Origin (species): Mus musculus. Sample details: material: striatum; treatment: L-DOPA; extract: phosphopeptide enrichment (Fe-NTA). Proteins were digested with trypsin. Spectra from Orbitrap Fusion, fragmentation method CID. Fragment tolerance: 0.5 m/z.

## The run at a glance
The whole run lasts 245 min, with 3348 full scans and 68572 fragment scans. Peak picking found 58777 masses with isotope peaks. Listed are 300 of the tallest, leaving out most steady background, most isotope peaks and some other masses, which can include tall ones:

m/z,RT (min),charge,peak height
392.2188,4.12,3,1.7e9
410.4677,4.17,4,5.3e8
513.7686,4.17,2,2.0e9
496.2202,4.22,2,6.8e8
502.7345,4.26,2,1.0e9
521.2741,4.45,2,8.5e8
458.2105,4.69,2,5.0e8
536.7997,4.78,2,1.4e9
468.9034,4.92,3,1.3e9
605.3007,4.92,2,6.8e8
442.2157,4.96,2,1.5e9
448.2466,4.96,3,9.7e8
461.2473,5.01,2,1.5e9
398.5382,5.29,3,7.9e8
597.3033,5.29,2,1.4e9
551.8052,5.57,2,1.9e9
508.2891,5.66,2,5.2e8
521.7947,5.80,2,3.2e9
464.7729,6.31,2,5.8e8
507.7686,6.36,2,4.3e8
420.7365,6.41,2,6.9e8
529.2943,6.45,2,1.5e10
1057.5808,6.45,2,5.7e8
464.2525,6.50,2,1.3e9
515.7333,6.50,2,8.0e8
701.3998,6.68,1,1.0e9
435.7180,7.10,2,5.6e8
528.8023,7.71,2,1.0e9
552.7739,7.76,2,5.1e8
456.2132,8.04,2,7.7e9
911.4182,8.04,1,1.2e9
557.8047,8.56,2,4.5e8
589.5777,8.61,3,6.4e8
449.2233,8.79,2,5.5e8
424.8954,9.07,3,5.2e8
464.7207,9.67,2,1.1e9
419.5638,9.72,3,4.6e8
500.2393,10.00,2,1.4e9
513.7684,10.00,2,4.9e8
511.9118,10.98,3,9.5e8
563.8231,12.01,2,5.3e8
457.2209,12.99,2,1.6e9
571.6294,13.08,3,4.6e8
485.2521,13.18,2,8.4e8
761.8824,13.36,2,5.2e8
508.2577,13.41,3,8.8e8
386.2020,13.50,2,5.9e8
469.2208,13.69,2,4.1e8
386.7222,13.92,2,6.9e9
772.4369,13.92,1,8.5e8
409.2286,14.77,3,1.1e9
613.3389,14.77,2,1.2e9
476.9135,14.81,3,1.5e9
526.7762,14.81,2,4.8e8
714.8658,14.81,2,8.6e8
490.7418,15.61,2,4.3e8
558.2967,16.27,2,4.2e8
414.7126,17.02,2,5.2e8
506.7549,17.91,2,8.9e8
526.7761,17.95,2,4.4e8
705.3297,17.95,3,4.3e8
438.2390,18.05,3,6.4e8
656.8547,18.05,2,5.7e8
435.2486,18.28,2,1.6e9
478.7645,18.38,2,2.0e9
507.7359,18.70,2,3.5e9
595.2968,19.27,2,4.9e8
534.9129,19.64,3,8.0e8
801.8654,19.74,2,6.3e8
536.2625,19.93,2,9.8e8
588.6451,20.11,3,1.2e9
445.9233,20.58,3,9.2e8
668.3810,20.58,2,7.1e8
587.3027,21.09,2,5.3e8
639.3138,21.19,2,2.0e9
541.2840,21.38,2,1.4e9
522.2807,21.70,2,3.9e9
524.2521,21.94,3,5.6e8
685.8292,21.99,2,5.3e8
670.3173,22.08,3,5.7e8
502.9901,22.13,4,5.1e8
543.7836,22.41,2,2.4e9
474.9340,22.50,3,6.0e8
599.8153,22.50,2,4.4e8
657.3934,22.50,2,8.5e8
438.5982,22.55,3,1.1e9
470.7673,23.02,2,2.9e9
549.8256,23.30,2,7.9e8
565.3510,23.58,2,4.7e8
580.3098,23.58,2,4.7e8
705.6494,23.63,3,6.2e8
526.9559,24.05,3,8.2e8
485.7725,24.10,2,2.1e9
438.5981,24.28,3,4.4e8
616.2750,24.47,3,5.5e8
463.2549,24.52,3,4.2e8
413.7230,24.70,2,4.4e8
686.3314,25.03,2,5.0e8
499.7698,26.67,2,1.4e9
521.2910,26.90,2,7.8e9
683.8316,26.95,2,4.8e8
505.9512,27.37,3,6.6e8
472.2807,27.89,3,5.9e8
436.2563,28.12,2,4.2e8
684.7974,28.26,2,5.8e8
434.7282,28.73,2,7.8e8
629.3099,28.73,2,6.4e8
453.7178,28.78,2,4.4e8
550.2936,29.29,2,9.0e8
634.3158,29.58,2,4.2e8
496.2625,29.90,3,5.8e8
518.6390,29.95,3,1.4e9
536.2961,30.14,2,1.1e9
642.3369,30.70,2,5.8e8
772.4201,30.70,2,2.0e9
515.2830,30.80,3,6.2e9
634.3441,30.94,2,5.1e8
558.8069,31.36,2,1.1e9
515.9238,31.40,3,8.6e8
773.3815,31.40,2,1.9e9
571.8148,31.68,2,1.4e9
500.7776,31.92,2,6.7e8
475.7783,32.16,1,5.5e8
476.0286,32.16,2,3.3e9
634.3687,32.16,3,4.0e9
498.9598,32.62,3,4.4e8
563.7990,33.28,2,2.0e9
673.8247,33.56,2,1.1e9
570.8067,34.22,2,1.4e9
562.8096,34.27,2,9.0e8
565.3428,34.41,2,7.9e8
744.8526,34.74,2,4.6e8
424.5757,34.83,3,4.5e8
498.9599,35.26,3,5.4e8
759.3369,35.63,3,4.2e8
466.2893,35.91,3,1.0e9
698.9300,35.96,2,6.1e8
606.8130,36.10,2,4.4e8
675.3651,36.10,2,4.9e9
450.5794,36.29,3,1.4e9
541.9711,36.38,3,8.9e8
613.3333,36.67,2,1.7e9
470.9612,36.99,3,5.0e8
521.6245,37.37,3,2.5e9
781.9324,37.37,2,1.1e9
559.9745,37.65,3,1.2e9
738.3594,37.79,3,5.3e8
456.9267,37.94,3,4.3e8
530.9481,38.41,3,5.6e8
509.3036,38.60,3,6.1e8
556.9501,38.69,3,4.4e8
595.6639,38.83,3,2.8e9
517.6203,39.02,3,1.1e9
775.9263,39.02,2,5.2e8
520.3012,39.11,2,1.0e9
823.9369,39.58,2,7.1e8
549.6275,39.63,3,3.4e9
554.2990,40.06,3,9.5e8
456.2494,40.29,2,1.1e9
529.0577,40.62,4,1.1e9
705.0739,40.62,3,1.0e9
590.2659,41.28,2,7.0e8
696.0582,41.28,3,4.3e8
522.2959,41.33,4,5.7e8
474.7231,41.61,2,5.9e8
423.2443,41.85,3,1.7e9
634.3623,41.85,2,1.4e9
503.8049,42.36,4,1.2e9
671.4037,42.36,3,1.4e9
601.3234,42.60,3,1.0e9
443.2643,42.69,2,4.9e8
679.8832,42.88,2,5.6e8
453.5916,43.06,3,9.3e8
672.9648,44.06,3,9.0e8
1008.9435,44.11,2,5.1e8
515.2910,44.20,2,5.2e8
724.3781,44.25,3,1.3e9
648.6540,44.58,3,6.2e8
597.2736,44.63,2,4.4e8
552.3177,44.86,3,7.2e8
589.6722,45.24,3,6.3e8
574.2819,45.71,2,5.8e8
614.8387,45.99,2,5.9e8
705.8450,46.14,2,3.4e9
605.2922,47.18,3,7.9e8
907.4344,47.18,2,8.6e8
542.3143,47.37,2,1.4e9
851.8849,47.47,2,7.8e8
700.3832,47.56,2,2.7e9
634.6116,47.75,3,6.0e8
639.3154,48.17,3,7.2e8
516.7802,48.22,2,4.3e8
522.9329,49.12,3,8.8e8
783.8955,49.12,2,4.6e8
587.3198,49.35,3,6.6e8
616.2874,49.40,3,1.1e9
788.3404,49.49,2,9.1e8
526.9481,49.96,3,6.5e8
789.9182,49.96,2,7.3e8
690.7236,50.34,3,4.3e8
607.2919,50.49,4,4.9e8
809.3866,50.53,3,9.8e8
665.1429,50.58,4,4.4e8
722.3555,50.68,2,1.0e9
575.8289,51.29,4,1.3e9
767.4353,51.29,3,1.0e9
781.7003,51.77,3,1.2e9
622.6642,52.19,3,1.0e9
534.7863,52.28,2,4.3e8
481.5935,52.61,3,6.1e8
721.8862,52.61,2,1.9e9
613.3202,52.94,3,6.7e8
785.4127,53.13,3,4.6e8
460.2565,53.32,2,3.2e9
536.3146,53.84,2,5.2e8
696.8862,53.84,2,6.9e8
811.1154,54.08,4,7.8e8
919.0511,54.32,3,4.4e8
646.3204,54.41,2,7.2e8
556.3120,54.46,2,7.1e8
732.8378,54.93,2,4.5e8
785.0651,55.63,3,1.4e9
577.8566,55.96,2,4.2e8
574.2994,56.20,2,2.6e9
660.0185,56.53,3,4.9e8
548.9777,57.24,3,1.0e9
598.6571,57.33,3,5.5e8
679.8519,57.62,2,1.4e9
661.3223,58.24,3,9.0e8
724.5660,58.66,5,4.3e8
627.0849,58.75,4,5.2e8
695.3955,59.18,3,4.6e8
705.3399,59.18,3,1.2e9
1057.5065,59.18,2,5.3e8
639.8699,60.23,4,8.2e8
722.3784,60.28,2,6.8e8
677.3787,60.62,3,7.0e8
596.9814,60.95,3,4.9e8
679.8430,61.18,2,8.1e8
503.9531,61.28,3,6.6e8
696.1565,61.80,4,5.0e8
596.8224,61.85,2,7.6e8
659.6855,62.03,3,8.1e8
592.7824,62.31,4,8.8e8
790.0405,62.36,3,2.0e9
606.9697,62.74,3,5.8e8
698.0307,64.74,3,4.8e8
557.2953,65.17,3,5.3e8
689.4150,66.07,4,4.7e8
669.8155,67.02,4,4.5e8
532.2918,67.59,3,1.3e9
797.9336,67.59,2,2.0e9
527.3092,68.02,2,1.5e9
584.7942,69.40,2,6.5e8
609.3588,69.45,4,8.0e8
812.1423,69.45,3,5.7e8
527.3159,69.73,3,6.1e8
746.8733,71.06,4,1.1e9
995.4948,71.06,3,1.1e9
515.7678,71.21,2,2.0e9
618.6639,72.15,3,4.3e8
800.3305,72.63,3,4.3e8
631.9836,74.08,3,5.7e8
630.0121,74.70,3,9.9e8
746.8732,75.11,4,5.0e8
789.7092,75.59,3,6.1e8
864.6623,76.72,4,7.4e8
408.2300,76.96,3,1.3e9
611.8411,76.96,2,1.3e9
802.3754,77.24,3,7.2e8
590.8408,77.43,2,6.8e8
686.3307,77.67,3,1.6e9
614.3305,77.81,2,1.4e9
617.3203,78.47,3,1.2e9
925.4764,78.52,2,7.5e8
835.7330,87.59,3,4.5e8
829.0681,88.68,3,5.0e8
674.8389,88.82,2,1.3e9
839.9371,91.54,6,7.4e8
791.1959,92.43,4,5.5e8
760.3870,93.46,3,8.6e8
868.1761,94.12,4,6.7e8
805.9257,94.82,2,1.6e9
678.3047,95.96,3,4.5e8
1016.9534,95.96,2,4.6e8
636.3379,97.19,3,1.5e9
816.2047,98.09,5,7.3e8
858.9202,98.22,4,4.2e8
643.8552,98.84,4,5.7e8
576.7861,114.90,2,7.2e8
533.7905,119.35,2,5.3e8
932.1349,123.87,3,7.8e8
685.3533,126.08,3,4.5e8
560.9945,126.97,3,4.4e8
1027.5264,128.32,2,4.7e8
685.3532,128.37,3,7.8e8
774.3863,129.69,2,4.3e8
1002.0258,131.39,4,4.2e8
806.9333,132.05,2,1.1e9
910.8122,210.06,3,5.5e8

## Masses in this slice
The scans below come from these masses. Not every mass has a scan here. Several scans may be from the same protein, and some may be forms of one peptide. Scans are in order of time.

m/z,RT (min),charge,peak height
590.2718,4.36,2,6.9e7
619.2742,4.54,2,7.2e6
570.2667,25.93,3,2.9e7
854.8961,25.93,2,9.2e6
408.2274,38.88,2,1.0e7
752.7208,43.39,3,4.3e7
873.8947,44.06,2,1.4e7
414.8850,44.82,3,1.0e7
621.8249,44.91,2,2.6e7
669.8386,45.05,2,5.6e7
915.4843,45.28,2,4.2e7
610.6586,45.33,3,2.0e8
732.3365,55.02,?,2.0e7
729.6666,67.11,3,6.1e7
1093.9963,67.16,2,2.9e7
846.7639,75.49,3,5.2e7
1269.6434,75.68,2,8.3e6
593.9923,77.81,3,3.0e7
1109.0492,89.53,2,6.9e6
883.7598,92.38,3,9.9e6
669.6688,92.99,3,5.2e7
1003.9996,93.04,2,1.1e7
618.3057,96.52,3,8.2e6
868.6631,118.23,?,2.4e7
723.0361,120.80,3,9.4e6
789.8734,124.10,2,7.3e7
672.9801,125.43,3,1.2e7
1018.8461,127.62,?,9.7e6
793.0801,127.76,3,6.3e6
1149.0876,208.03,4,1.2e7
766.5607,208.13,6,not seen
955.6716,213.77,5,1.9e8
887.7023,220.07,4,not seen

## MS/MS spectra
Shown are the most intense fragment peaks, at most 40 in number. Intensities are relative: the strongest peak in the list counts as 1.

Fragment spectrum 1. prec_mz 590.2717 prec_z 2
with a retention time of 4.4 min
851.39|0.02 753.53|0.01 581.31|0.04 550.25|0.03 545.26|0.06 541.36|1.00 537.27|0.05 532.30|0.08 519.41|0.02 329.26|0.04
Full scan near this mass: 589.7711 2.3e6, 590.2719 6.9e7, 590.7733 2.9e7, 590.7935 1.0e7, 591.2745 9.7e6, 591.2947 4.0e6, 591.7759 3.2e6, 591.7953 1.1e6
Proposed sequence: (tmt)-SHT(ph)SEGPR 45% / (tmt)-S(ph)HTSEGPR 40%
These differ only in where the modification sits.
Assigned peaks, assuming the first: 329.26 -> y3, 537.27 -> b3-H3PO4, 541.36 -> precursor-H3PO4^2+, 545.26 -> y5, 581.31 -> precursor-H2O^2+, 753.53 -> b5-H3PO4, 851.39 -> b5

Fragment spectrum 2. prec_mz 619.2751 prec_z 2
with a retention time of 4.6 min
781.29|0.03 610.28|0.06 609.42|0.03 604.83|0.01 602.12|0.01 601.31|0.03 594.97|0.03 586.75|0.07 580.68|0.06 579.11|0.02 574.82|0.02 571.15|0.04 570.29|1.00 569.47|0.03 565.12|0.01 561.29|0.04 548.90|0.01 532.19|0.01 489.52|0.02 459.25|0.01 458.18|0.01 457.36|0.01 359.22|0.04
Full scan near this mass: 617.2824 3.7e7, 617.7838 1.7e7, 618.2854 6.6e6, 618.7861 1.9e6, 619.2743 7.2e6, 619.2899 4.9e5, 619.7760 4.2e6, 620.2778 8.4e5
Proposed sequence: not identified

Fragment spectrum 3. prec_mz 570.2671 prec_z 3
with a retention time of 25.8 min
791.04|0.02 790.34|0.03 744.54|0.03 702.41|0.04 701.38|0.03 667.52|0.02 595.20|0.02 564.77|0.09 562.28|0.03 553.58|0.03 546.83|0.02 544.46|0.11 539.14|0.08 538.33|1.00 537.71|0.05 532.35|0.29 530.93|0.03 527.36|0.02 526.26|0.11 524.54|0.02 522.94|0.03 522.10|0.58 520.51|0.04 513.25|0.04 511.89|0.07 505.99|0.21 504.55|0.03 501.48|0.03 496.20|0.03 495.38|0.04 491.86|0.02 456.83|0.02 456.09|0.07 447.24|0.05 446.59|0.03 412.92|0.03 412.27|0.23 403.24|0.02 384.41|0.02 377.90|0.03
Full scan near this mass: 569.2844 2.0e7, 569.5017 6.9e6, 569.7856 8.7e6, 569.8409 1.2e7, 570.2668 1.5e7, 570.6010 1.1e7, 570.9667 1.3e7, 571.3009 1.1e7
Proposed sequence: (tmt)-DQGHSS(ph)SPTGSLAR 30% / (tmt)-DQGHSSS(ph)PTGSLAR 25% / (tmt)-DQGHS(ph)SSPTGSLAR 20% / something unlisted 25%
These differ only in where the modification sits.
Assigned peaks, assuming the first: 412.27 -> b6-H3PO4^2+, 522.10 -> y10^2+, 544.46 -> b8-H2O^2+, 701.38 -> y7

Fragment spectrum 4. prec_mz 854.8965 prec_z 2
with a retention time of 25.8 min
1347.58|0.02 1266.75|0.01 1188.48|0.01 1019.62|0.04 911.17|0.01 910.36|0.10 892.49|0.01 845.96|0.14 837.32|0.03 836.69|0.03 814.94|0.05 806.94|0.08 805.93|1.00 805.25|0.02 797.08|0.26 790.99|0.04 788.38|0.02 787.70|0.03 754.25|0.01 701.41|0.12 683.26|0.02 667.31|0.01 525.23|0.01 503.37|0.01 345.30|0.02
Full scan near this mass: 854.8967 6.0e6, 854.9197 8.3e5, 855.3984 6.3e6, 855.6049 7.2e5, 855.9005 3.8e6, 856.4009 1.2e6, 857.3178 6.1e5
Proposed sequence: (tmt)-DQGHSS(ph)SPTGSLAR 40% / (tmt)-DQGHSSS(ph)PTGSLAR 40% / (tmt)-DQGHS(ph)SSPTGSLAR 5%
These differ only in where the modification sits.
Assigned peaks, assuming the first: 345.30 -> b1, 503.37 -> y5, 667.31 -> b4, 701.41 -> y7, 805.93 -> precursor-H3PO4^2+, 845.96 -> precursor-H2O^2+, 910.36 -> b7-H3PO4, 911.17 -> b7-H3PO4 isotope, 1188.48 -> b9-H2O, 1266.75 -> y13-H3PO4, 1347.58 -> y13-NH3

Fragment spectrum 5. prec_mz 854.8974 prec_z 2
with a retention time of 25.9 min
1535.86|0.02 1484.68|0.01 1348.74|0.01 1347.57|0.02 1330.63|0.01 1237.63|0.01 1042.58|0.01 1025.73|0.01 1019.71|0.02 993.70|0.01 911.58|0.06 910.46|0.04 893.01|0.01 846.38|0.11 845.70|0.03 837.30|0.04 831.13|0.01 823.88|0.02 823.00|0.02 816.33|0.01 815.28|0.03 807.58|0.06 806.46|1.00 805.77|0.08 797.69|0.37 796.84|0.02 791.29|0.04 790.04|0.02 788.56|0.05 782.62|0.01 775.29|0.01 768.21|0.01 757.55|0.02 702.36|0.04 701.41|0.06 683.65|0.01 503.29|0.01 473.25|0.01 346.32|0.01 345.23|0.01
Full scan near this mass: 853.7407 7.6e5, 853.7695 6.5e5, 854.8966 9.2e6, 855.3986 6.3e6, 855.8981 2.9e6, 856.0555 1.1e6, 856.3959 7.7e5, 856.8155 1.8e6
Proposed sequence: (tmt)-DQGHS(ph)SSPTGSLAR 55% / (tmt)-DQGHSS(ph)SPTGSLAR 35% / (tmt)-DQGHSSS(ph)PTGSLAR 10%
These differ only in where the modification sits.
Assigned peaks, assuming the first: 701.41 -> y7, 788.56 -> y8, 845.70 -> precursor-H2O^2+, 910.46 -> b7-H3PO4

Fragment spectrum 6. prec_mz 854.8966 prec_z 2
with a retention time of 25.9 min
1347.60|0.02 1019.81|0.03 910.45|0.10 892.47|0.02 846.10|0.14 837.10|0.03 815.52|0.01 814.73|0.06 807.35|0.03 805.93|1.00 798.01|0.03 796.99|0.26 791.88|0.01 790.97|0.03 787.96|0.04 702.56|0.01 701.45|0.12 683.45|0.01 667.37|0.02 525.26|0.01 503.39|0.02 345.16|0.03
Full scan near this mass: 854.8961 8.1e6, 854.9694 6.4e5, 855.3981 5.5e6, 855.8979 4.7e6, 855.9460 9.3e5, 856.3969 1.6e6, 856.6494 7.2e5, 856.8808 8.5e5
Proposed sequence: (tmt)-DQGHSSS(ph)PTGSLAR 45% / (tmt)-DQGHSS(ph)SPTGSLAR 25% / (tmt)-DQGHS(ph)SSPTGSLAR 20%
These differ only in where the modification sits.
Assigned peaks, assuming the first: 345.16 -> b1, 503.39 -> y5, 667.37 -> b4, 701.45 -> y7, 702.56 -> y7 isotope, 805.93 -> precursor-H3PO4^2+, 846.10 -> precursor-H2O^2+, 910.45 -> b7-H3PO4, 1347.60 -> y13-NH3

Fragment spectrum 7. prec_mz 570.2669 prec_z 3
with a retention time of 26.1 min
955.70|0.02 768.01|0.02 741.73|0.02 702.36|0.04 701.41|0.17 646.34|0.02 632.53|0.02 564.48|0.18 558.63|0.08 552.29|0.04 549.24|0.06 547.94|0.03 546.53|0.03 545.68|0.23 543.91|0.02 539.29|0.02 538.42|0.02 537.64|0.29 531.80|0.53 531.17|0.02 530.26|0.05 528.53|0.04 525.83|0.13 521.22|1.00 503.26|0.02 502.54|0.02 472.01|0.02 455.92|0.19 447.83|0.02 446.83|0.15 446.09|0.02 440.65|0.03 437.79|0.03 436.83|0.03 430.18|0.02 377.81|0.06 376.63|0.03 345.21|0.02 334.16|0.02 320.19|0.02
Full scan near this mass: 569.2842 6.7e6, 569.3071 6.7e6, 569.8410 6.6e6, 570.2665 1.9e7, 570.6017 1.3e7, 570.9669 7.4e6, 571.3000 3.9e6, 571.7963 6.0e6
Proposed sequence: (tmt)-DQGHSSS(ph)PTGSLAR 80% / (tmt)-DQGHSS(ph)SPTGSLAR 15%
These differ only in where the modification sits.
Assigned peaks, assuming the first: 334.16 -> b4^2+, 345.21 -> b1, 377.81 -> b5^2+, 455.92 -> b7-H3PO4^2+ or y13^3+, 503.26 -> y5, 530.26 -> b3, 531.17 -> b3 isotope, 537.64 -> precursor-H3PO4^3+, 564.48 -> precursor-H2O^3+, 632.53 -> b10^2+, 701.41 -> y7, 702.36 -> y7 isotope, 768.01 -> b13^2+

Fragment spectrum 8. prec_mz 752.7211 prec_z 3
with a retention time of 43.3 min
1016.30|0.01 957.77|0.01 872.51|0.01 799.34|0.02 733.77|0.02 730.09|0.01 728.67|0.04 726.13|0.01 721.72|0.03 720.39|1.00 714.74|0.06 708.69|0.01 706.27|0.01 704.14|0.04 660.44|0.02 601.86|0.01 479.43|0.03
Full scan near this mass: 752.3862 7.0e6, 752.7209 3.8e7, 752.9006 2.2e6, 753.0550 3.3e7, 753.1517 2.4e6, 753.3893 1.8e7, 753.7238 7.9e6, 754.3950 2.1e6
Proposed sequence: (tmt)-ADEDK(tmt)S(ph)DAEGK(tmt)PAR 60% / something unlisted 40%
Assigned peaks: 479.43 -> y7^2+, 720.39 -> precursor-H3PO4^3+

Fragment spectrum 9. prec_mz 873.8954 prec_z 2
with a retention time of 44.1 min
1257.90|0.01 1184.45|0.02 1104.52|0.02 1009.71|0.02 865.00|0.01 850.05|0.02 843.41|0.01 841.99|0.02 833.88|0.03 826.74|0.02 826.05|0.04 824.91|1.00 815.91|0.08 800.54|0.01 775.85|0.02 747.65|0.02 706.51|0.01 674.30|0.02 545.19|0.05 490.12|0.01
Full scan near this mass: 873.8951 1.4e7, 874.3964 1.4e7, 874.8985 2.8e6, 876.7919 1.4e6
Proposed sequence: (tmt)-AEDEGS(ph)TEEGGK(tmt) 60% / (tmt)-AEDEGST(ph)EEGGK(tmt) 25%
These differ only in where the modification sits.
Assigned peaks, assuming the first: 545.19 -> b3, 824.91 -> precursor-H3PO4^2+, 1104.52 -> y9-H3PO4

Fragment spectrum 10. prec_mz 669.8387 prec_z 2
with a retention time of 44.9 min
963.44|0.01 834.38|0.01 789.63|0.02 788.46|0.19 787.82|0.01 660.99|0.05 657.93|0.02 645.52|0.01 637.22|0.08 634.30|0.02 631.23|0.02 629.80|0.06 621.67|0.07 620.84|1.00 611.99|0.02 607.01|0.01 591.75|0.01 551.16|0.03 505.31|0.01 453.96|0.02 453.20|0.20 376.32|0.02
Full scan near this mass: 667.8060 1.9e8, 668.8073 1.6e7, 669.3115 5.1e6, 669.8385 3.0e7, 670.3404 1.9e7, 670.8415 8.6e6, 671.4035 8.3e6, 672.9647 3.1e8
Proposed sequence: (tmt)-GPS(ph)PGEEK(tmt) 99%
Assigned peaks: 376.32 -> y1, 453.20 -> b3-H3PO4, 505.31 -> y2, 551.16 -> b3, 620.84 -> precursor-H3PO4^2+, 660.99 -> precursor-H2O^2+, 788.46 -> y5, 789.63 -> y5 isotope, 834.38 -> b6, 963.44 -> b7

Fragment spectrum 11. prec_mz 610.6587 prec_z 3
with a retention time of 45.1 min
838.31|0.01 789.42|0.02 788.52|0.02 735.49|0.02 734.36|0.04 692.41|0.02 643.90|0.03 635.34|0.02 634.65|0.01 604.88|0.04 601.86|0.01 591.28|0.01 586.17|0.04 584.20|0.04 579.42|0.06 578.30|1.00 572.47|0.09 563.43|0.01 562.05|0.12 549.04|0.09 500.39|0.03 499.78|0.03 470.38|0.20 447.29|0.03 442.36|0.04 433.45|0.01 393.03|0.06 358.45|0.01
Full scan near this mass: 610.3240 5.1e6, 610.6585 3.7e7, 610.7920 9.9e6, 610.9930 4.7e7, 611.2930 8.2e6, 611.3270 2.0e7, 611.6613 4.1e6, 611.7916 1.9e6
Proposed sequence: (tmt)-QK(tmt)S(ph)VDGDDAK(tmt) 99%
Assigned peaks: 393.03 -> b3-H3PO4^2+, 442.36 -> b4-H3PO4^2+, 447.29 -> y2, 499.78 -> b5-H3PO4^2+, 549.04 -> b5^2+, 562.05 -> y3, 578.30 -> precursor-H3PO4^3+, 586.17 -> b7-H3PO4^2+, 604.88 -> precursor-H2O^3+, 734.36 -> y5, 735.49 -> y5 isotope

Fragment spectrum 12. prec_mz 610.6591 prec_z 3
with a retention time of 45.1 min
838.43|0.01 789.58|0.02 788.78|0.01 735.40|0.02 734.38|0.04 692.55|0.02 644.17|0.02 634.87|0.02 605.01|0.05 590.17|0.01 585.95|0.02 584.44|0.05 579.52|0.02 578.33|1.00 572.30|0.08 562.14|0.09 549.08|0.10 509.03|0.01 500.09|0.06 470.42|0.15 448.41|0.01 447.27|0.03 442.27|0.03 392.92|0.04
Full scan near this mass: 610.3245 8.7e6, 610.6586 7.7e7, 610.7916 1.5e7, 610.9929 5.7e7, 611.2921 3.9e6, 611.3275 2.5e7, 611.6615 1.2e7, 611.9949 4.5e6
Same precursor as scan 11 and at about the same time. Shared peaks include that scan's b5^2+, y2, y3 and y5.
Proposed sequence: (tmt)-QK(tmt)S(ph)VDGDDAK(tmt) 99%
Assigned peaks: 392.92 -> b3-H3PO4^2+, 442.27 -> b4-H3PO4^2+, 447.27 -> y2, 448.41 -> y2 isotope, 500.09 -> b5-H3PO4^2+, 549.08 -> b5^2+, 562.14 -> y3, 578.33 -> precursor-H3PO4^3+, 734.38 -> y5, 735.40 -> y5 isotope

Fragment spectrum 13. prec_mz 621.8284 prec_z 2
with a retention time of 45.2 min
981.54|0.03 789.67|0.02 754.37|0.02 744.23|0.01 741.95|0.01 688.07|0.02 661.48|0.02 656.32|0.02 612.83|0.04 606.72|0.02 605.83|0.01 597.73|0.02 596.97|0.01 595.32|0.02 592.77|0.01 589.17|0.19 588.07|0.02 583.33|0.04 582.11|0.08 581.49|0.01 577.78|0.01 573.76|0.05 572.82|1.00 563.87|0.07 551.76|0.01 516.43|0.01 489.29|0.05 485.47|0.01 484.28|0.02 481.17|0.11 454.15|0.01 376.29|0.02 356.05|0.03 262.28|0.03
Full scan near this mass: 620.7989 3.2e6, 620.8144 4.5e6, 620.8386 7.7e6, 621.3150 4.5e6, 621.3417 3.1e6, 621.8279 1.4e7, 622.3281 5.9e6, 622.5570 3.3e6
Proposed sequence: (tmt)-GS(ph)QGDIK(tmt) 99%
Assigned peaks: 356.05 -> b2-H3PO4, 484.28 -> b3-H3PO4, 489.29 -> y2, 572.82 -> precursor-H3PO4^2+, 582.11 -> b3, 612.83 -> precursor-H2O^2+, 656.32 -> b5-H3PO4, 754.37 -> b5

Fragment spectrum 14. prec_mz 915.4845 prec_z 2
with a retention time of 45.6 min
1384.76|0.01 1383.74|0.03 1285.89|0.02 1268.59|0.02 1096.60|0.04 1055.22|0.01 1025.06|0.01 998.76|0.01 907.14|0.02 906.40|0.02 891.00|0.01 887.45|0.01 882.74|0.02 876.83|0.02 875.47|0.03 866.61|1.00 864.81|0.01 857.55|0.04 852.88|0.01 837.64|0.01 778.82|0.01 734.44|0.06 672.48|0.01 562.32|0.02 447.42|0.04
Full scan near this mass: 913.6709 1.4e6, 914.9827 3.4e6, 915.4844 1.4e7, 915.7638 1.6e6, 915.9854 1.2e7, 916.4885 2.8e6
Proposed sequence: (tmt)-QK(tmt)S(ph)VDGDDAK(tmt) 99%
Assigned peaks: 447.42 -> y2, 734.44 -> y5, 866.61 -> precursor-H3PO4^2+, 882.74 -> b3, 998.76 -> b5-H3PO4, 1096.60 -> b5, 1383.74 -> b8, 1384.76 -> b8 isotope

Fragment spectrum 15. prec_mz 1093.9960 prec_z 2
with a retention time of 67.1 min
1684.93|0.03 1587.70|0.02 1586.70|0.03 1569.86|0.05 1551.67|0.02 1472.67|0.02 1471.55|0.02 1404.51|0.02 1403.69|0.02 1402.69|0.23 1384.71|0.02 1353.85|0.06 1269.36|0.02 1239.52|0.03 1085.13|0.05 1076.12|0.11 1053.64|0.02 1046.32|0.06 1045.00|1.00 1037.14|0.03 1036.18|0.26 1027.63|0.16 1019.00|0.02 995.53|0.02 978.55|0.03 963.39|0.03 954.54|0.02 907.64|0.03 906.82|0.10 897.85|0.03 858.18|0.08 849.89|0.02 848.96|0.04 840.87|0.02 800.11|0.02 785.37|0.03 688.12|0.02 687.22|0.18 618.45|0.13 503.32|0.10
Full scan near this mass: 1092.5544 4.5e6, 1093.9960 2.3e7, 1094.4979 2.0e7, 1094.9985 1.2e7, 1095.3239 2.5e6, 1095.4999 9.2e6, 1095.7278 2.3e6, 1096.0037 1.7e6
Proposed sequence: (tmt)-GTDDS(ph)PK(tmt)NSQEDLQD 98%
Assigned peaks: 503.32 -> b3, 618.45 -> b4, 687.22 -> b5-H3PO4, 688.12 -> b5-H3PO4 isotope, 785.37 -> b5, 858.18 -> b12-H3PO4^2+, 906.82 -> b12^2+, 978.55 -> b14-H3PO4^2+, 1027.63 -> b14^2+, 1045.00 -> precursor-H3PO4^2+, 1085.13 -> precursor-H2O^2+, 1239.52 -> b7, 1353.85 -> b8, 1384.71 -> y10-H2O, 1402.69 -> y10, 1403.69 -> y10 isotope, 1569.86 -> y11, 1586.70 -> y12-H3PO4, 1587.70 -> y12-H3PO4 isotope, 1684.93 -> y12

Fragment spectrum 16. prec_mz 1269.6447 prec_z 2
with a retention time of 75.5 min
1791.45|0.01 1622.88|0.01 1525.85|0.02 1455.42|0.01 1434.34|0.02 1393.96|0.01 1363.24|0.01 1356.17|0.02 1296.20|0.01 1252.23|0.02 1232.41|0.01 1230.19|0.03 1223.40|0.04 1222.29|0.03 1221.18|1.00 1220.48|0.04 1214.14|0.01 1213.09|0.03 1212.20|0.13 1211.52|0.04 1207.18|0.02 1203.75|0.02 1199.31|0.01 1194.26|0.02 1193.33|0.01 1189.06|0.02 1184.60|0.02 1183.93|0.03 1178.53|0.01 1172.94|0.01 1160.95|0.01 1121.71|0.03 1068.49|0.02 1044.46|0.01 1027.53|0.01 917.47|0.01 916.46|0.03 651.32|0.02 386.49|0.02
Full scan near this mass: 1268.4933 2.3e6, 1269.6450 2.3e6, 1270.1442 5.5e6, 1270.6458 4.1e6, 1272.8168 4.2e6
Proposed sequence: (tmt)-RPS(ph)VTQGTGLSTQPEC(cam)GPK(tmt) 55% / (tmt)-RPSVT(ph)QGTGLSTQPEC(cam)GPK(tmt) 20% / (tmt)-RPSVTQGT(ph)GLSTQPEC(cam)GPK(tmt) 10% / something unlisted 15%
These differ only in where the modification sits.
Assigned peaks, assuming the first: 651.32 -> b4-H3PO4, 916.46 -> y6, 917.47 -> y6 isotope, 1622.88 -> b13

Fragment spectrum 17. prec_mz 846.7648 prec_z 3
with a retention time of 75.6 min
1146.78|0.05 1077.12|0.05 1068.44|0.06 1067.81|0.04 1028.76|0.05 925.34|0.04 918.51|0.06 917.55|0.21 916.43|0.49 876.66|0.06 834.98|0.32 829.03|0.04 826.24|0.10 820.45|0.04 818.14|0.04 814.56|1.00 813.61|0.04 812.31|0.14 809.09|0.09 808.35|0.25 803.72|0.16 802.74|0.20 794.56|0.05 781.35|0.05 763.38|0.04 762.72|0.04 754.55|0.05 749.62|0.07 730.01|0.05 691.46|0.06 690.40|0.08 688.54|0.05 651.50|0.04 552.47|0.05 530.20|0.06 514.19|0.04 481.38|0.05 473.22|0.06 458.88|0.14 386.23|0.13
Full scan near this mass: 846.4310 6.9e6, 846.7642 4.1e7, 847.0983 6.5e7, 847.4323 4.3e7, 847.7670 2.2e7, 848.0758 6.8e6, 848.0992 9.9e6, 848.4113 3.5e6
Proposed sequence: (tmt)-RPSVTQGTGLS(ph)TQPEC(cam)GPK(tmt) 45% / (tmt)-RPSVTQGTGLST(ph)QPEC(cam)GPK(tmt) 20% / (tmt)-RPS(ph)VTQGTGLSTQPEC(cam)GPK(tmt) 10% / (tmt)-RPSVTQGT(ph)GLSTQPEC(cam)GPK(tmt) 10% / something unlisted 15%
These differ only in where the modification sits.
Assigned peaks, assuming the first: 386.23 -> b1, 458.88 -> y6^2+, 473.22 -> y2, 530.20 -> y3, 690.40 -> y4, 802.74 -> b13-H2O^2+, 814.56 -> precursor-H3PO4^3+, 916.43 -> y6, 917.55 -> y6 isotope, 1077.12 -> y18^2+

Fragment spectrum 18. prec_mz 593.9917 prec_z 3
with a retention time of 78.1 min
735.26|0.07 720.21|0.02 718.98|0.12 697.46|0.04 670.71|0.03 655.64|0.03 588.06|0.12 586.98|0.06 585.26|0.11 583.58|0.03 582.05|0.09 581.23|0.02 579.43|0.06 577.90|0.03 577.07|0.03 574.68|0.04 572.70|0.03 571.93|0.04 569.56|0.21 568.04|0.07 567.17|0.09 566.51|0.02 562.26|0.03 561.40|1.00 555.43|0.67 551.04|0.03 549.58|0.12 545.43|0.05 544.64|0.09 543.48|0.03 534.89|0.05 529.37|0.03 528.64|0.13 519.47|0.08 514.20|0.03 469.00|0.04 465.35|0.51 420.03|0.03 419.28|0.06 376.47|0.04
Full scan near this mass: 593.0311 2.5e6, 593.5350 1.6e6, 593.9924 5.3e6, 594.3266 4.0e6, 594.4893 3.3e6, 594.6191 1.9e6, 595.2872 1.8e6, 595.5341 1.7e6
Proposed sequence: not identified

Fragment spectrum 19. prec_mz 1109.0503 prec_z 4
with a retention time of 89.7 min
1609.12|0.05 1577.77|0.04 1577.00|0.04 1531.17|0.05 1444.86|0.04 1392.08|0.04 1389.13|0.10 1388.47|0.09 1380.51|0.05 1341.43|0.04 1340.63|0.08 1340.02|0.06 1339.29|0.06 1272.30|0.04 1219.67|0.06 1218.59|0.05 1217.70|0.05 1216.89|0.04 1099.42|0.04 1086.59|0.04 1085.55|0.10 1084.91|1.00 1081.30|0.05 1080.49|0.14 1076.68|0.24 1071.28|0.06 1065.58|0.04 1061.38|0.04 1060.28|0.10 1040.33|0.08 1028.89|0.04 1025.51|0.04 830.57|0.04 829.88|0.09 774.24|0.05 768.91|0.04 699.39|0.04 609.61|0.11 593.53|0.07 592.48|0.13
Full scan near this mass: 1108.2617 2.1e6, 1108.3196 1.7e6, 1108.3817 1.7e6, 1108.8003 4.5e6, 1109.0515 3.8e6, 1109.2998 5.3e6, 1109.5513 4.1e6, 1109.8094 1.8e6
Proposed sequence: (tmt)-K(tmt)ANSTQEPSQQPASSGASPLSASEGPES(ph)PGSSRPSVAGLR selected as M+1 45% / (tmt)-K(tmt)ANSTQEPSQQPASSGAS(ph)PLSASEGPESPGSSRPSVAGLR selected as M+1 15% / (tmt)-K(tmt)ANSTQEPSQQPASSGASPLSAS(ph)EGPESPGSSRPSVAGLR selected as M+1 10% / (tmt)-K(tmt)ANSTQEPSQQPASSGASPLS(ph)ASEGPESPGSSRPSVAGLR selected as M+1 5% / something unlisted 25%
These differ only in where the modification sits.
Assigned peaks, assuming the first: 592.48 -> y12^2+, 609.61 -> b7^2+, 699.39 -> y7, 829.88 -> b11^2+, 1217.70 -> b7, 1339.29 -> y29-H3PO4^2+, 1388.47 -> y29^2+

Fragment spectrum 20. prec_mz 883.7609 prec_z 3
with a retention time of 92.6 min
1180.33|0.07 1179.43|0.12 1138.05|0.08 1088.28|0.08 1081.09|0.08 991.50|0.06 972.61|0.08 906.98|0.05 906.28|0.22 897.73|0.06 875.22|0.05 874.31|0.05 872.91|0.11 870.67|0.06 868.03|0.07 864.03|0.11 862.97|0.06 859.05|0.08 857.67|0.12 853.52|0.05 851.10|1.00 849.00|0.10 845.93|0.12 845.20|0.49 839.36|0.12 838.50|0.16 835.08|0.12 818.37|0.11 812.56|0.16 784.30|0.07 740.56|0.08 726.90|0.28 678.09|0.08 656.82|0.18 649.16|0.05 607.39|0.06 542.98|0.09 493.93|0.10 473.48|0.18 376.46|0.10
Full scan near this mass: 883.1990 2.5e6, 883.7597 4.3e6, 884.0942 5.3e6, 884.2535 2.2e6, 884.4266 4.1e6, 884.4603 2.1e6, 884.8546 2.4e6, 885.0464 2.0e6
Proposed sequence: (tmt)-K(tmt)NS(ph)TDLDSAPEDPTS(ph)PK(tmt) 60% / (tmt)-K(tmt)NST(ph)DLDSAPEDPTS(ph)PK(tmt) 30% / (tmt)-K(tmt)NS(ph)TDLDSAPEDPT(ph)SPK(tmt) 5%
These differ only in where the modification sits.
Assigned peaks, assuming the first: 376.46 -> y1, 473.48 -> y2, 493.93 -> b5-H3PO4^2+, 542.98 -> b5^2+, 656.82 -> b7^2+, 678.09 -> y11-H3PO4^2+, 726.90 -> y11^2+ or b9-H2O^2+, 740.56 -> y5-H3PO4, 784.30 -> b10^2+, 838.50 -> y5, 849.00 -> b11^2+, 851.10 -> precursor-H3PO4^3+, 857.67 -> b12-H3PO4^2+, 897.73 -> b12-H2O^2+, 906.28 -> b13-H3PO4^2+ or b12^2+

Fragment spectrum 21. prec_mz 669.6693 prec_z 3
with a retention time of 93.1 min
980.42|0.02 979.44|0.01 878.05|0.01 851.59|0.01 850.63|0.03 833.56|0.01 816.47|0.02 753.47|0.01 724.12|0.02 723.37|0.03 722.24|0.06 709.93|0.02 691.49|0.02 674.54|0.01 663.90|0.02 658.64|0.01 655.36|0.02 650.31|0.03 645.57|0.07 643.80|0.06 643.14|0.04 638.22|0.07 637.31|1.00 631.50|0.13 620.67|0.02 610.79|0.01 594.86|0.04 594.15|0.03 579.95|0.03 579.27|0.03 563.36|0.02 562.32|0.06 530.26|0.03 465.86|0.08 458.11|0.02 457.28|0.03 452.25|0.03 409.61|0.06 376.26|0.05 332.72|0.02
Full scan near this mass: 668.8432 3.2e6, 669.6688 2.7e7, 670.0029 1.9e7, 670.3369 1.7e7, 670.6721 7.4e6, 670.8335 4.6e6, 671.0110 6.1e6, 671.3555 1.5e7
Proposed sequence: (tmt)-VQPHGS(ph)LEQC(cam)WK(tmt) 99%
Assigned peaks: 376.26 -> y1, 409.61 -> b6-H3PO4^2+, 457.28 -> b2, 465.86 -> b7-H3PO4^2+, 530.26 -> b8-H3PO4^2+, 562.32 -> y2, 563.36 -> y2 isotope, 579.27 -> b8^2+, 637.31 -> precursor-H3PO4^3+, 722.24 -> y3, 850.63 -> y4, 851.59 -> y4 isotope

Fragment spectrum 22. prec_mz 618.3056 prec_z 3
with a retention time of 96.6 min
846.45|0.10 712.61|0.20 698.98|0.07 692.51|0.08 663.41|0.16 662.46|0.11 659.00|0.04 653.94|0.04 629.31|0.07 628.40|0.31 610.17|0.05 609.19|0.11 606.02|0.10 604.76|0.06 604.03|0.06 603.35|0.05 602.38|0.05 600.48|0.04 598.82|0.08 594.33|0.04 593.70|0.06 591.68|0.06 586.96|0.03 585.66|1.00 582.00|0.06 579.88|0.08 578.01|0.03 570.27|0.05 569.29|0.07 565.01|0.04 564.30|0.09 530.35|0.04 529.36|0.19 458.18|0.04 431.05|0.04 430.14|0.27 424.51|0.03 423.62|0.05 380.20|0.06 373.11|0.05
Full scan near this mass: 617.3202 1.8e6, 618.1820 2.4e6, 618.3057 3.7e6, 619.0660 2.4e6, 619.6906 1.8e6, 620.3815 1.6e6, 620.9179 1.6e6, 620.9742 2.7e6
Proposed sequence: (tmt)-TPTVPDS(ph)PGYVGPTR 98%
Assigned peaks: 430.14 -> y4, 431.05 -> y4 isotope, 529.36 -> y5 or b3, 564.30 -> y11-H3PO4^2+, 585.66 -> precursor-H3PO4^3+, 628.40 -> b4, 629.31 -> b4 isotope, 712.61 -> b11^2+, 846.45 -> y8

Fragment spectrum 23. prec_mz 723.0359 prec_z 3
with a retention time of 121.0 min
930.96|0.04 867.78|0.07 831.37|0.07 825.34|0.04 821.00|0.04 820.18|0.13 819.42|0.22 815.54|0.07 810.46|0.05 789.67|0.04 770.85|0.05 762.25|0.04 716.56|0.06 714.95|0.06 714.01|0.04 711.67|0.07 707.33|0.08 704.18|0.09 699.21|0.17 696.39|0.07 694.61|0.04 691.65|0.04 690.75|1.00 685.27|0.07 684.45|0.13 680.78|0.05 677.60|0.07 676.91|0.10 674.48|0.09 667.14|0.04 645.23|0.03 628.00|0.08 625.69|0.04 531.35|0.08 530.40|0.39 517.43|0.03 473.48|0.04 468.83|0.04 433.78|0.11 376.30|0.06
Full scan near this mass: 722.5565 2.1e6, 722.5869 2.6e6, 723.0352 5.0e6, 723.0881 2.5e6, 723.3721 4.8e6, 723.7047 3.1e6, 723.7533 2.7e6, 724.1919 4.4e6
Proposed sequence: (tmt)-NRPSSIS(ph)WDGLDPGK(tmt) 60% / (tmt)-NRPSS(ph)ISWDGLDPGK(tmt) 25% / (tmt)-NRPS(ph)SISWDGLDPGK(tmt) 10%
These differ only in where the modification sits.
Assigned peaks, assuming the first: 376.30 -> y1, 433.78 -> b6-H2O^2+, 530.40 -> y3, 531.35 -> y3 isotope, 628.00 -> b9-H3PO4^2+, 676.91 -> b9^2+, 684.45 -> b4, 685.27 -> b4 isotope, 690.75 -> precursor-H3PO4^3+, 699.21 -> y10^2+, 815.54 -> y6, 819.42 -> b12^2+ or b13-H3PO4^2+

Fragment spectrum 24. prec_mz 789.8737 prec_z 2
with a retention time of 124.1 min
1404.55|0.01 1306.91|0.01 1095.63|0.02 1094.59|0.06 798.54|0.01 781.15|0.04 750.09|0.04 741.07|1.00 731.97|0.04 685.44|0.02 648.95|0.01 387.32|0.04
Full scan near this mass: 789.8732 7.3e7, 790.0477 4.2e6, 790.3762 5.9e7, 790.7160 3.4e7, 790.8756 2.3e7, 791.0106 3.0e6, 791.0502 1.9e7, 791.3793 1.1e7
Proposed sequence: (tmt)-YYEILNS(ph)PDR 85% / something unlisted 15%
Assigned peaks: 387.32 -> y3, 685.44 -> b3, 741.07 -> precursor-H3PO4^2+, 781.15 -> precursor-H2O^2+, 798.54 -> b4, 1094.59 -> b7-H3PO4, 1095.63 -> b7-H3PO4 isotope

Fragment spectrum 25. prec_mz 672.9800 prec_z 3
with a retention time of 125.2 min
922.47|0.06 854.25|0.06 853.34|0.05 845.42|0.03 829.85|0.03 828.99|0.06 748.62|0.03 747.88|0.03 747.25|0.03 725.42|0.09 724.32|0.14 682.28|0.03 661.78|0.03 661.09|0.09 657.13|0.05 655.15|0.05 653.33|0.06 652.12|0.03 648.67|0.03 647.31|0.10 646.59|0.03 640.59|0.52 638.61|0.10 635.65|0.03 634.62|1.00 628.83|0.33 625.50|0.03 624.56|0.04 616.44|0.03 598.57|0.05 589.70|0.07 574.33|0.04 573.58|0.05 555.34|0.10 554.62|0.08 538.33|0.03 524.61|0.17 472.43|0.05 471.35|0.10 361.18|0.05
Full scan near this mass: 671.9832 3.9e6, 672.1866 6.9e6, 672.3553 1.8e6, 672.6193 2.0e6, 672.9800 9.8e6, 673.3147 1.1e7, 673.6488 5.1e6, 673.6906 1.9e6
Proposed sequence: (tmt)-VAAPSSS(ph)PSAEAEYWR 75% / (tmt)-VAAPSSSPS(ph)AEAEYWR 10% / (tmt)-VAAPSS(ph)SPSAEAEYWR 10%
These differ only in where the modification sits.
Assigned peaks, assuming the first: 361.18 -> y2, 471.35 -> b3, 554.62 -> y9^2+, 638.61 -> y10^2+ or b11-H2O^2+, 640.59 -> precursor-H3PO4^3+, 647.31 -> b11^2+, 653.33 -> y4, 724.32 -> y5, 828.99 -> b14^2+, 853.34 -> y6

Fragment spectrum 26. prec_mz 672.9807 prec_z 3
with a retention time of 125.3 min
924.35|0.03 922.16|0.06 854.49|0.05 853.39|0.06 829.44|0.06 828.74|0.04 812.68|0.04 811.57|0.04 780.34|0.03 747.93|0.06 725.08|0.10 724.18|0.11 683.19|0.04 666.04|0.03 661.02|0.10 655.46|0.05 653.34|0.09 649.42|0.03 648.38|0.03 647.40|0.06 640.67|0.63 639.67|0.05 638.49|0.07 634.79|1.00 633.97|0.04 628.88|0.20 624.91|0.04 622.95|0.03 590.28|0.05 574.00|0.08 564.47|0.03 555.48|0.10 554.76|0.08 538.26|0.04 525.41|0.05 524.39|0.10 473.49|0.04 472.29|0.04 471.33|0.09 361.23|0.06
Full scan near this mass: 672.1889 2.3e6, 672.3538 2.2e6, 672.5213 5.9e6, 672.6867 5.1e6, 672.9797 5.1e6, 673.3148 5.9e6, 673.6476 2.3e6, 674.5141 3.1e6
Proposed sequence: (tmt)-VAAPSSS(ph)PSAEAEYWR 55% / (tmt)-VAAPSSSPS(ph)AEAEYWR 25% / (tmt)-VAAPSS(ph)SPSAEAEYWR 10%
These differ only in where the modification sits.
Assigned peaks, assuming the first: 361.23 -> y2, 471.33 -> b3, 524.39 -> y3, 554.76 -> y9^2+, 574.00 -> b10-H2O^2+, 633.97 -> b12-H3PO4^2+, 640.67 -> precursor-H3PO4^3+, 647.40 -> b11^2+, 653.34 -> y4, 655.46 -> b5, 811.57 -> b7-H3PO4, 853.39 -> y6, 924.35 -> y7

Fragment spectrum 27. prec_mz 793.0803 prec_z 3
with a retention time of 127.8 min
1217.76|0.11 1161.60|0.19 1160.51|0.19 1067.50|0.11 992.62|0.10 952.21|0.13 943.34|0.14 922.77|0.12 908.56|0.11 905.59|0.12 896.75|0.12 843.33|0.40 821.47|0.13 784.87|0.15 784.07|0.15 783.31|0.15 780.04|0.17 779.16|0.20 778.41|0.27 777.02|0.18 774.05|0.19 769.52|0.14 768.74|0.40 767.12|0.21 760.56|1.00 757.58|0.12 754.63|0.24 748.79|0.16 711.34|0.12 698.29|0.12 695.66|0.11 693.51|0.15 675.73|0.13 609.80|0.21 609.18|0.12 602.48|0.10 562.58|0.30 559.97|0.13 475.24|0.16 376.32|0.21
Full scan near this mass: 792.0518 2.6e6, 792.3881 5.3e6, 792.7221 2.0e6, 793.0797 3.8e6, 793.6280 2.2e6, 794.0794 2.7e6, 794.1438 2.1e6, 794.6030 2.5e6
Proposed sequence: (tmt)-ISHTS(ph)PDIPAEVQMSVK(tmt) 65% / (tmt)-IS(ph)HTSPDIPAEVQMSVK(tmt) 10% / (tmt)-ISHT(ph)SPDIPAEVQMSVK(tmt) 10%
These differ only in where the modification sits.
Assigned peaks, assuming the first: 376.32 -> y1, 475.24 -> y2 or b7-H3PO4^2+, 562.58 -> y3, 609.80 -> y9^2+, 693.51 -> y4, 760.56 -> precursor-H3PO4^3+, 821.47 -> y5, 843.33 -> b13^2+, 908.56 -> b14^2+, 952.21 -> b15^2+, 992.62 -> b16-H2O^2+, 1160.51 -> b8, 1217.76 -> y9

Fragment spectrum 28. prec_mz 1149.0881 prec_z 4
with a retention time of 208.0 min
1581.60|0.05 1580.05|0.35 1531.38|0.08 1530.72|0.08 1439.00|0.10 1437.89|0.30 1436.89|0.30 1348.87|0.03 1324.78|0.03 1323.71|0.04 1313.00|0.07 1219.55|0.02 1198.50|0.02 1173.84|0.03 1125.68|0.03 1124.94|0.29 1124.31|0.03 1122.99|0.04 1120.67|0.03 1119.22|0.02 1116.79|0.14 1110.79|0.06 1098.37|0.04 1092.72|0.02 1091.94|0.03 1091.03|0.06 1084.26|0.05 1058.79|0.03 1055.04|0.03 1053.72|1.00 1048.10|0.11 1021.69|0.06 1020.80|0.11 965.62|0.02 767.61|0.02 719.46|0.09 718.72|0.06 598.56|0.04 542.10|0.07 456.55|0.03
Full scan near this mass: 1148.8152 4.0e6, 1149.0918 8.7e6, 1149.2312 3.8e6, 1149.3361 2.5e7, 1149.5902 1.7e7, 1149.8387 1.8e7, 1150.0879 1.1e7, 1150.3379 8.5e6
Proposed sequence: (tmt)-IIPTLEEGLQLPS(ph)PTATSQLPLESDAVEC(cam)LNYQHYK(tmt) 30% / (tmt)-IIPTLEEGLQLPSPTATS(ph)QLPLESDAVEC(cam)LNYQHYK(tmt) 5% / (tmt)-IIPTLEEGLQLPSPTATSQLPLES(ph)DAVEC(cam)LNYQHYK(tmt) 5% / (tmt)-IIPTLEEGLQLPSPT(ph)ATSQLPLESDAVEC(cam)LNYQHYK(tmt) 5% / something unlisted 55%
These differ only in where the modification sits.
Assigned peaks, assuming the first: 456.55 -> b2, 767.61 -> b5, 1020.80 -> y25-H3PO4^3+ or y24^3+, 1091.03 -> y26^3+, 1124.94 -> precursor-H3PO4^4+, 1323.71 -> b10, 1324.78 -> b10 isotope, 1436.89 -> b11

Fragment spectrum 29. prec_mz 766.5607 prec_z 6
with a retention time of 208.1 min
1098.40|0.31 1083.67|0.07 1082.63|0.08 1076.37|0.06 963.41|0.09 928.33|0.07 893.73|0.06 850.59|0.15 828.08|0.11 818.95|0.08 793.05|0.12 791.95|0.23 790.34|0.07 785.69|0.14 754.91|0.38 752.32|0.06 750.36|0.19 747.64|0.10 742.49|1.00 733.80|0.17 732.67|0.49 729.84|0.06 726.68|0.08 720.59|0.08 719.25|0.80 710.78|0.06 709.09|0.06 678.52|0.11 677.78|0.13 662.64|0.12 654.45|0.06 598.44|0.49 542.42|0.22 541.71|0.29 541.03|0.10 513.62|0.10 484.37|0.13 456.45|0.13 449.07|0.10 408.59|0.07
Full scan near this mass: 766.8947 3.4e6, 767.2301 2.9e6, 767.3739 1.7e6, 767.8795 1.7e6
Proposed sequence: (tmt)-IIPTLEEGLQLPS(ph)PTATSQLPLESDAVEC(cam)LNYQHYK(tmt) selected as M+1 55% / (tmt)-IIPTLEEGLQLPSPTATS(ph)QLPLESDAVEC(cam)LNYQHYK(tmt) selected as M+1 15% / (tmt)-IIPTLEEGLQLPSPTAT(ph)SQLPLESDAVEC(cam)LNYQHYK(tmt) selected as M+1 5% / (tmt)-IIPTLEEGLQLPSPT(ph)ATSQLPLESDAVEC(cam)LNYQHYK(tmt) selected as M+1 5% / something unlisted 20%
These differ only in where the modification sits.
Assigned peaks, assuming the first: 456.45 -> b2, 484.37 -> y5^2+, 654.45 -> b4, 677.78 -> y8^2+, 719.25 -> b11^2+, 742.49 -> y9^2+, 750.36 -> precursor-H3PO4^6+, 791.95 -> y10^2+, 1082.63 -> b8, 1098.40 -> y16^2+

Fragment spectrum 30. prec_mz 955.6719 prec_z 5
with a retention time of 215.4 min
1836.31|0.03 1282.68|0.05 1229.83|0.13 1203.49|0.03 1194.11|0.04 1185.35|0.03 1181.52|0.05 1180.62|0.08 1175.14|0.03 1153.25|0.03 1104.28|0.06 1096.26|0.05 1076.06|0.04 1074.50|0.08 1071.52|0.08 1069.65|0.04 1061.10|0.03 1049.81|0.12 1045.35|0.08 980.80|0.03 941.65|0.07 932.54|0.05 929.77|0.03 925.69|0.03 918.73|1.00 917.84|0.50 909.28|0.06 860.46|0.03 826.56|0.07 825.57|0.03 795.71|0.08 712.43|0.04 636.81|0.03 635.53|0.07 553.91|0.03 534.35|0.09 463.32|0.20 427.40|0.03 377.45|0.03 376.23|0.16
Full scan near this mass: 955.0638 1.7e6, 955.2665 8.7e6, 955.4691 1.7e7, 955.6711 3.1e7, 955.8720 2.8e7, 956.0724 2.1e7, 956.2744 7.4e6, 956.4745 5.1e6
Proposed sequence: none found

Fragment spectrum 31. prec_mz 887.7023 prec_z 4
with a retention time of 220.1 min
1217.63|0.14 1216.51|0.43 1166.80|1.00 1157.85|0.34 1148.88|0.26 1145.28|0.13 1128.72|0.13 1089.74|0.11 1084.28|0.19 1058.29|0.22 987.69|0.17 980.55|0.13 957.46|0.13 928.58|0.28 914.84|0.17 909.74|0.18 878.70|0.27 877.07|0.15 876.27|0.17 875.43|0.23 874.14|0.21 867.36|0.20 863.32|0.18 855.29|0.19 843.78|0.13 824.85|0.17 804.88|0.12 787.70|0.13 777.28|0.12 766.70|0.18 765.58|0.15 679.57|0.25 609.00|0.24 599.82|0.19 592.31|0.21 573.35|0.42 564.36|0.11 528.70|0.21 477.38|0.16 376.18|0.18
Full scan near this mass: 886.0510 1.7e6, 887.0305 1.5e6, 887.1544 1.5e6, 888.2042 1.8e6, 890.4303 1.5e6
Proposed sequence: (tmt)-S(ph)MSETGTAAAPGVSSELLSVAAQTLLSSDTK(tmt) 30% / (tmt)-SMSETGT(ph)AAAPGVSSELLSVAAQTLLSSDTK(tmt) 25% / (tmt)-SMS(ph)ETGTAAAPGVSSELLSVAAQTLLSSDTK(tmt) 20% / (tmt)-SMSET(ph)GTAAAPGVSSELLSVAAQTLLSSDTK(tmt) 10% / something unlisted 15%
These differ only in where the modification sits.
Assigned peaks, assuming the first: 376.18 -> y1, 477.38 -> y2, 573.35 -> b9^2+, 592.31 -> y3, 679.57 -> y4, 766.70 -> y5 or y13-H2O^2+, 863.32 -> precursor-H3PO4^4+, 1084.28 -> b20-H2O^2+, 1089.74 -> y19^2+, 1128.72 -> b21^2+, 1157.85 -> y21-H2O^2+, 1166.80 -> y21^2+, 1216.51 -> b10, 1217.63 -> b10 isotope

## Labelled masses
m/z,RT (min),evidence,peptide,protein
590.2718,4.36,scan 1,(tmt)-SHT(ph)SEGPR (site uncertain),Ndrg1
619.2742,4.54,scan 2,unknown,-
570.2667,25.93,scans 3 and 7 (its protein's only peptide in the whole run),(tmt)-DQGHSSS(ph)PTGSLAR (site uncertain),Nhsl2 (rests on one peptide)
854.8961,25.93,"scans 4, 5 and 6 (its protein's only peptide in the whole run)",(tmt)-DQGHS(ph)SSPTGSLAR (site uncertain),Nhsl2 (rests on one peptide)
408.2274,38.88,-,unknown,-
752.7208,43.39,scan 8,(tmt)-ADEDK(tmt)S(ph)DAEGK(tmt)PAR (uncertain),"Tceal5, if the peptide is right"
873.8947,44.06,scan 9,(tmt)-AEDEGS(ph)TEEGGK(tmt) (site uncertain),Tceal5
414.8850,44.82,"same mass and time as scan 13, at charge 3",(tmt)-GS(ph)QGDIK(tmt),Pdlim5
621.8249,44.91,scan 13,(tmt)-GS(ph)QGDIK(tmt),Pdlim5
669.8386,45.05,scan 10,(tmt)-GPS(ph)PGEEK(tmt),Arfgef3
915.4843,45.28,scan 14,(tmt)-QK(tmt)S(ph)VDGDDAK(tmt),Syt6
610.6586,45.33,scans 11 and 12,(tmt)-QK(tmt)S(ph)VDGDDAK(tmt),Syt6
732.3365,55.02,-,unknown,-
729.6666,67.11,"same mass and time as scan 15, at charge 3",(tmt)-GTDDS(ph)PK(tmt)NSQEDLQD,Tceal5 (or a close relative)
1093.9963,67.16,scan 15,(tmt)-GTDDS(ph)PK(tmt)NSQEDLQD,Tceal5 (or a close relative)
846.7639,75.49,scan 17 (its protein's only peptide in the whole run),(tmt)-RPSVTQGTGLS(ph)TQPEC(cam)GPK(tmt) (site uncertain),Gba2 (rests on one peptide)
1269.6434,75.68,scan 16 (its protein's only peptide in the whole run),(tmt)-RPS(ph)VTQGTGLSTQPEC(cam)GPK(tmt) (site uncertain),Gba2 (rests on one peptide)
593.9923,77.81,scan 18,unknown,-
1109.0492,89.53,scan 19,(tmt)-K(tmt)ANSTQEPSQQPASSGASPLSASEGPES(ph)PGSSRPSVAGLR selected as M+1 (only a guess),"Pdlim5, if the peptide is right"
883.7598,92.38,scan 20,(tmt)-K(tmt)NS(ph)TDLDSAPEDPTS(ph)PK(tmt) (site uncertain),Cic
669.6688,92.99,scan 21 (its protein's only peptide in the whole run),(tmt)-VQPHGS(ph)LEQC(cam)WK(tmt),Hrh3 (rests on one peptide)
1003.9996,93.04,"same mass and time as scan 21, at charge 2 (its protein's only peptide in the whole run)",(tmt)-VQPHGS(ph)LEQC(cam)WK(tmt),Hrh3 (rests on one peptide)
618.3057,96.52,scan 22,(tmt)-TPTVPDS(ph)PGYVGPTR,Mtss2
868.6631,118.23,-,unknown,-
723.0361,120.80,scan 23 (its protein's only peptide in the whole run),(tmt)-NRPSSIS(ph)WDGLDPGK(tmt) (site uncertain),Pebp1 (rests on one peptide)
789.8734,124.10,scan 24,(tmt)-YYEILNS(ph)PDR,Ywhae
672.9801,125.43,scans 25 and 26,(tmt)-VAAPSSS(ph)PSAEAEYWR (site uncertain),Arfgef3
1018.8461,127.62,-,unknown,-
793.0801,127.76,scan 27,(tmt)-ISHTS(ph)PDIPAEVQMSVK(tmt) (site uncertain),Syt6
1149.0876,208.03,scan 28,(tmt)-IIPTLEEGLQLPS(ph)PTATSQLPLESDAVEC(cam)LNYQHYK(tmt) (only a guess),"Hnrnpk, if the peptide is right"
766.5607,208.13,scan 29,(tmt)-IIPTLEEGLQLPS(ph)PTATSQLPLESDAVEC(cam)LNYQHYK(tmt) selected as M+1 (site uncertain),Hnrnpk
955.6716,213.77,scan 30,unknown,-
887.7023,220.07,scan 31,(tmt)-S(ph)MSETGTAAAPGVSSELLSVAAQTLLSSDTK(tmt) (site uncertain),Cic

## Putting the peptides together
- Scans 9 and 15: 2 peptides of Transcription elongation factor A protein-like 5 (Tceal5, Q8CCT4). These scans cover residues 18-29 and 116-130 of its 200 residues. 1 of the peptides could also come from a close relative. Scan 8 may belong here too.
- Scans 10, 25 and 26: 2 peptides of Brefeldin A-inhibited guanine nucleotide-exchange protein 3 (Arfgef3, Q3UGY8). These scans cover residues 1640-1655 and 1734-1741 of its 2170 residues.
- Scans 11, 12, 14 and 27: 2 peptides of Synaptotagmin-6 (Syt6, Q9R0N8). These scans cover residues 134-150 and 215-224 of its 511 residues.
- Scans 20 and 31: 2 peptides of Protein capicua homolog (Cic, Q924A2). These scans cover residues 1206-1236 and 2297-2313 of its 2510 residues.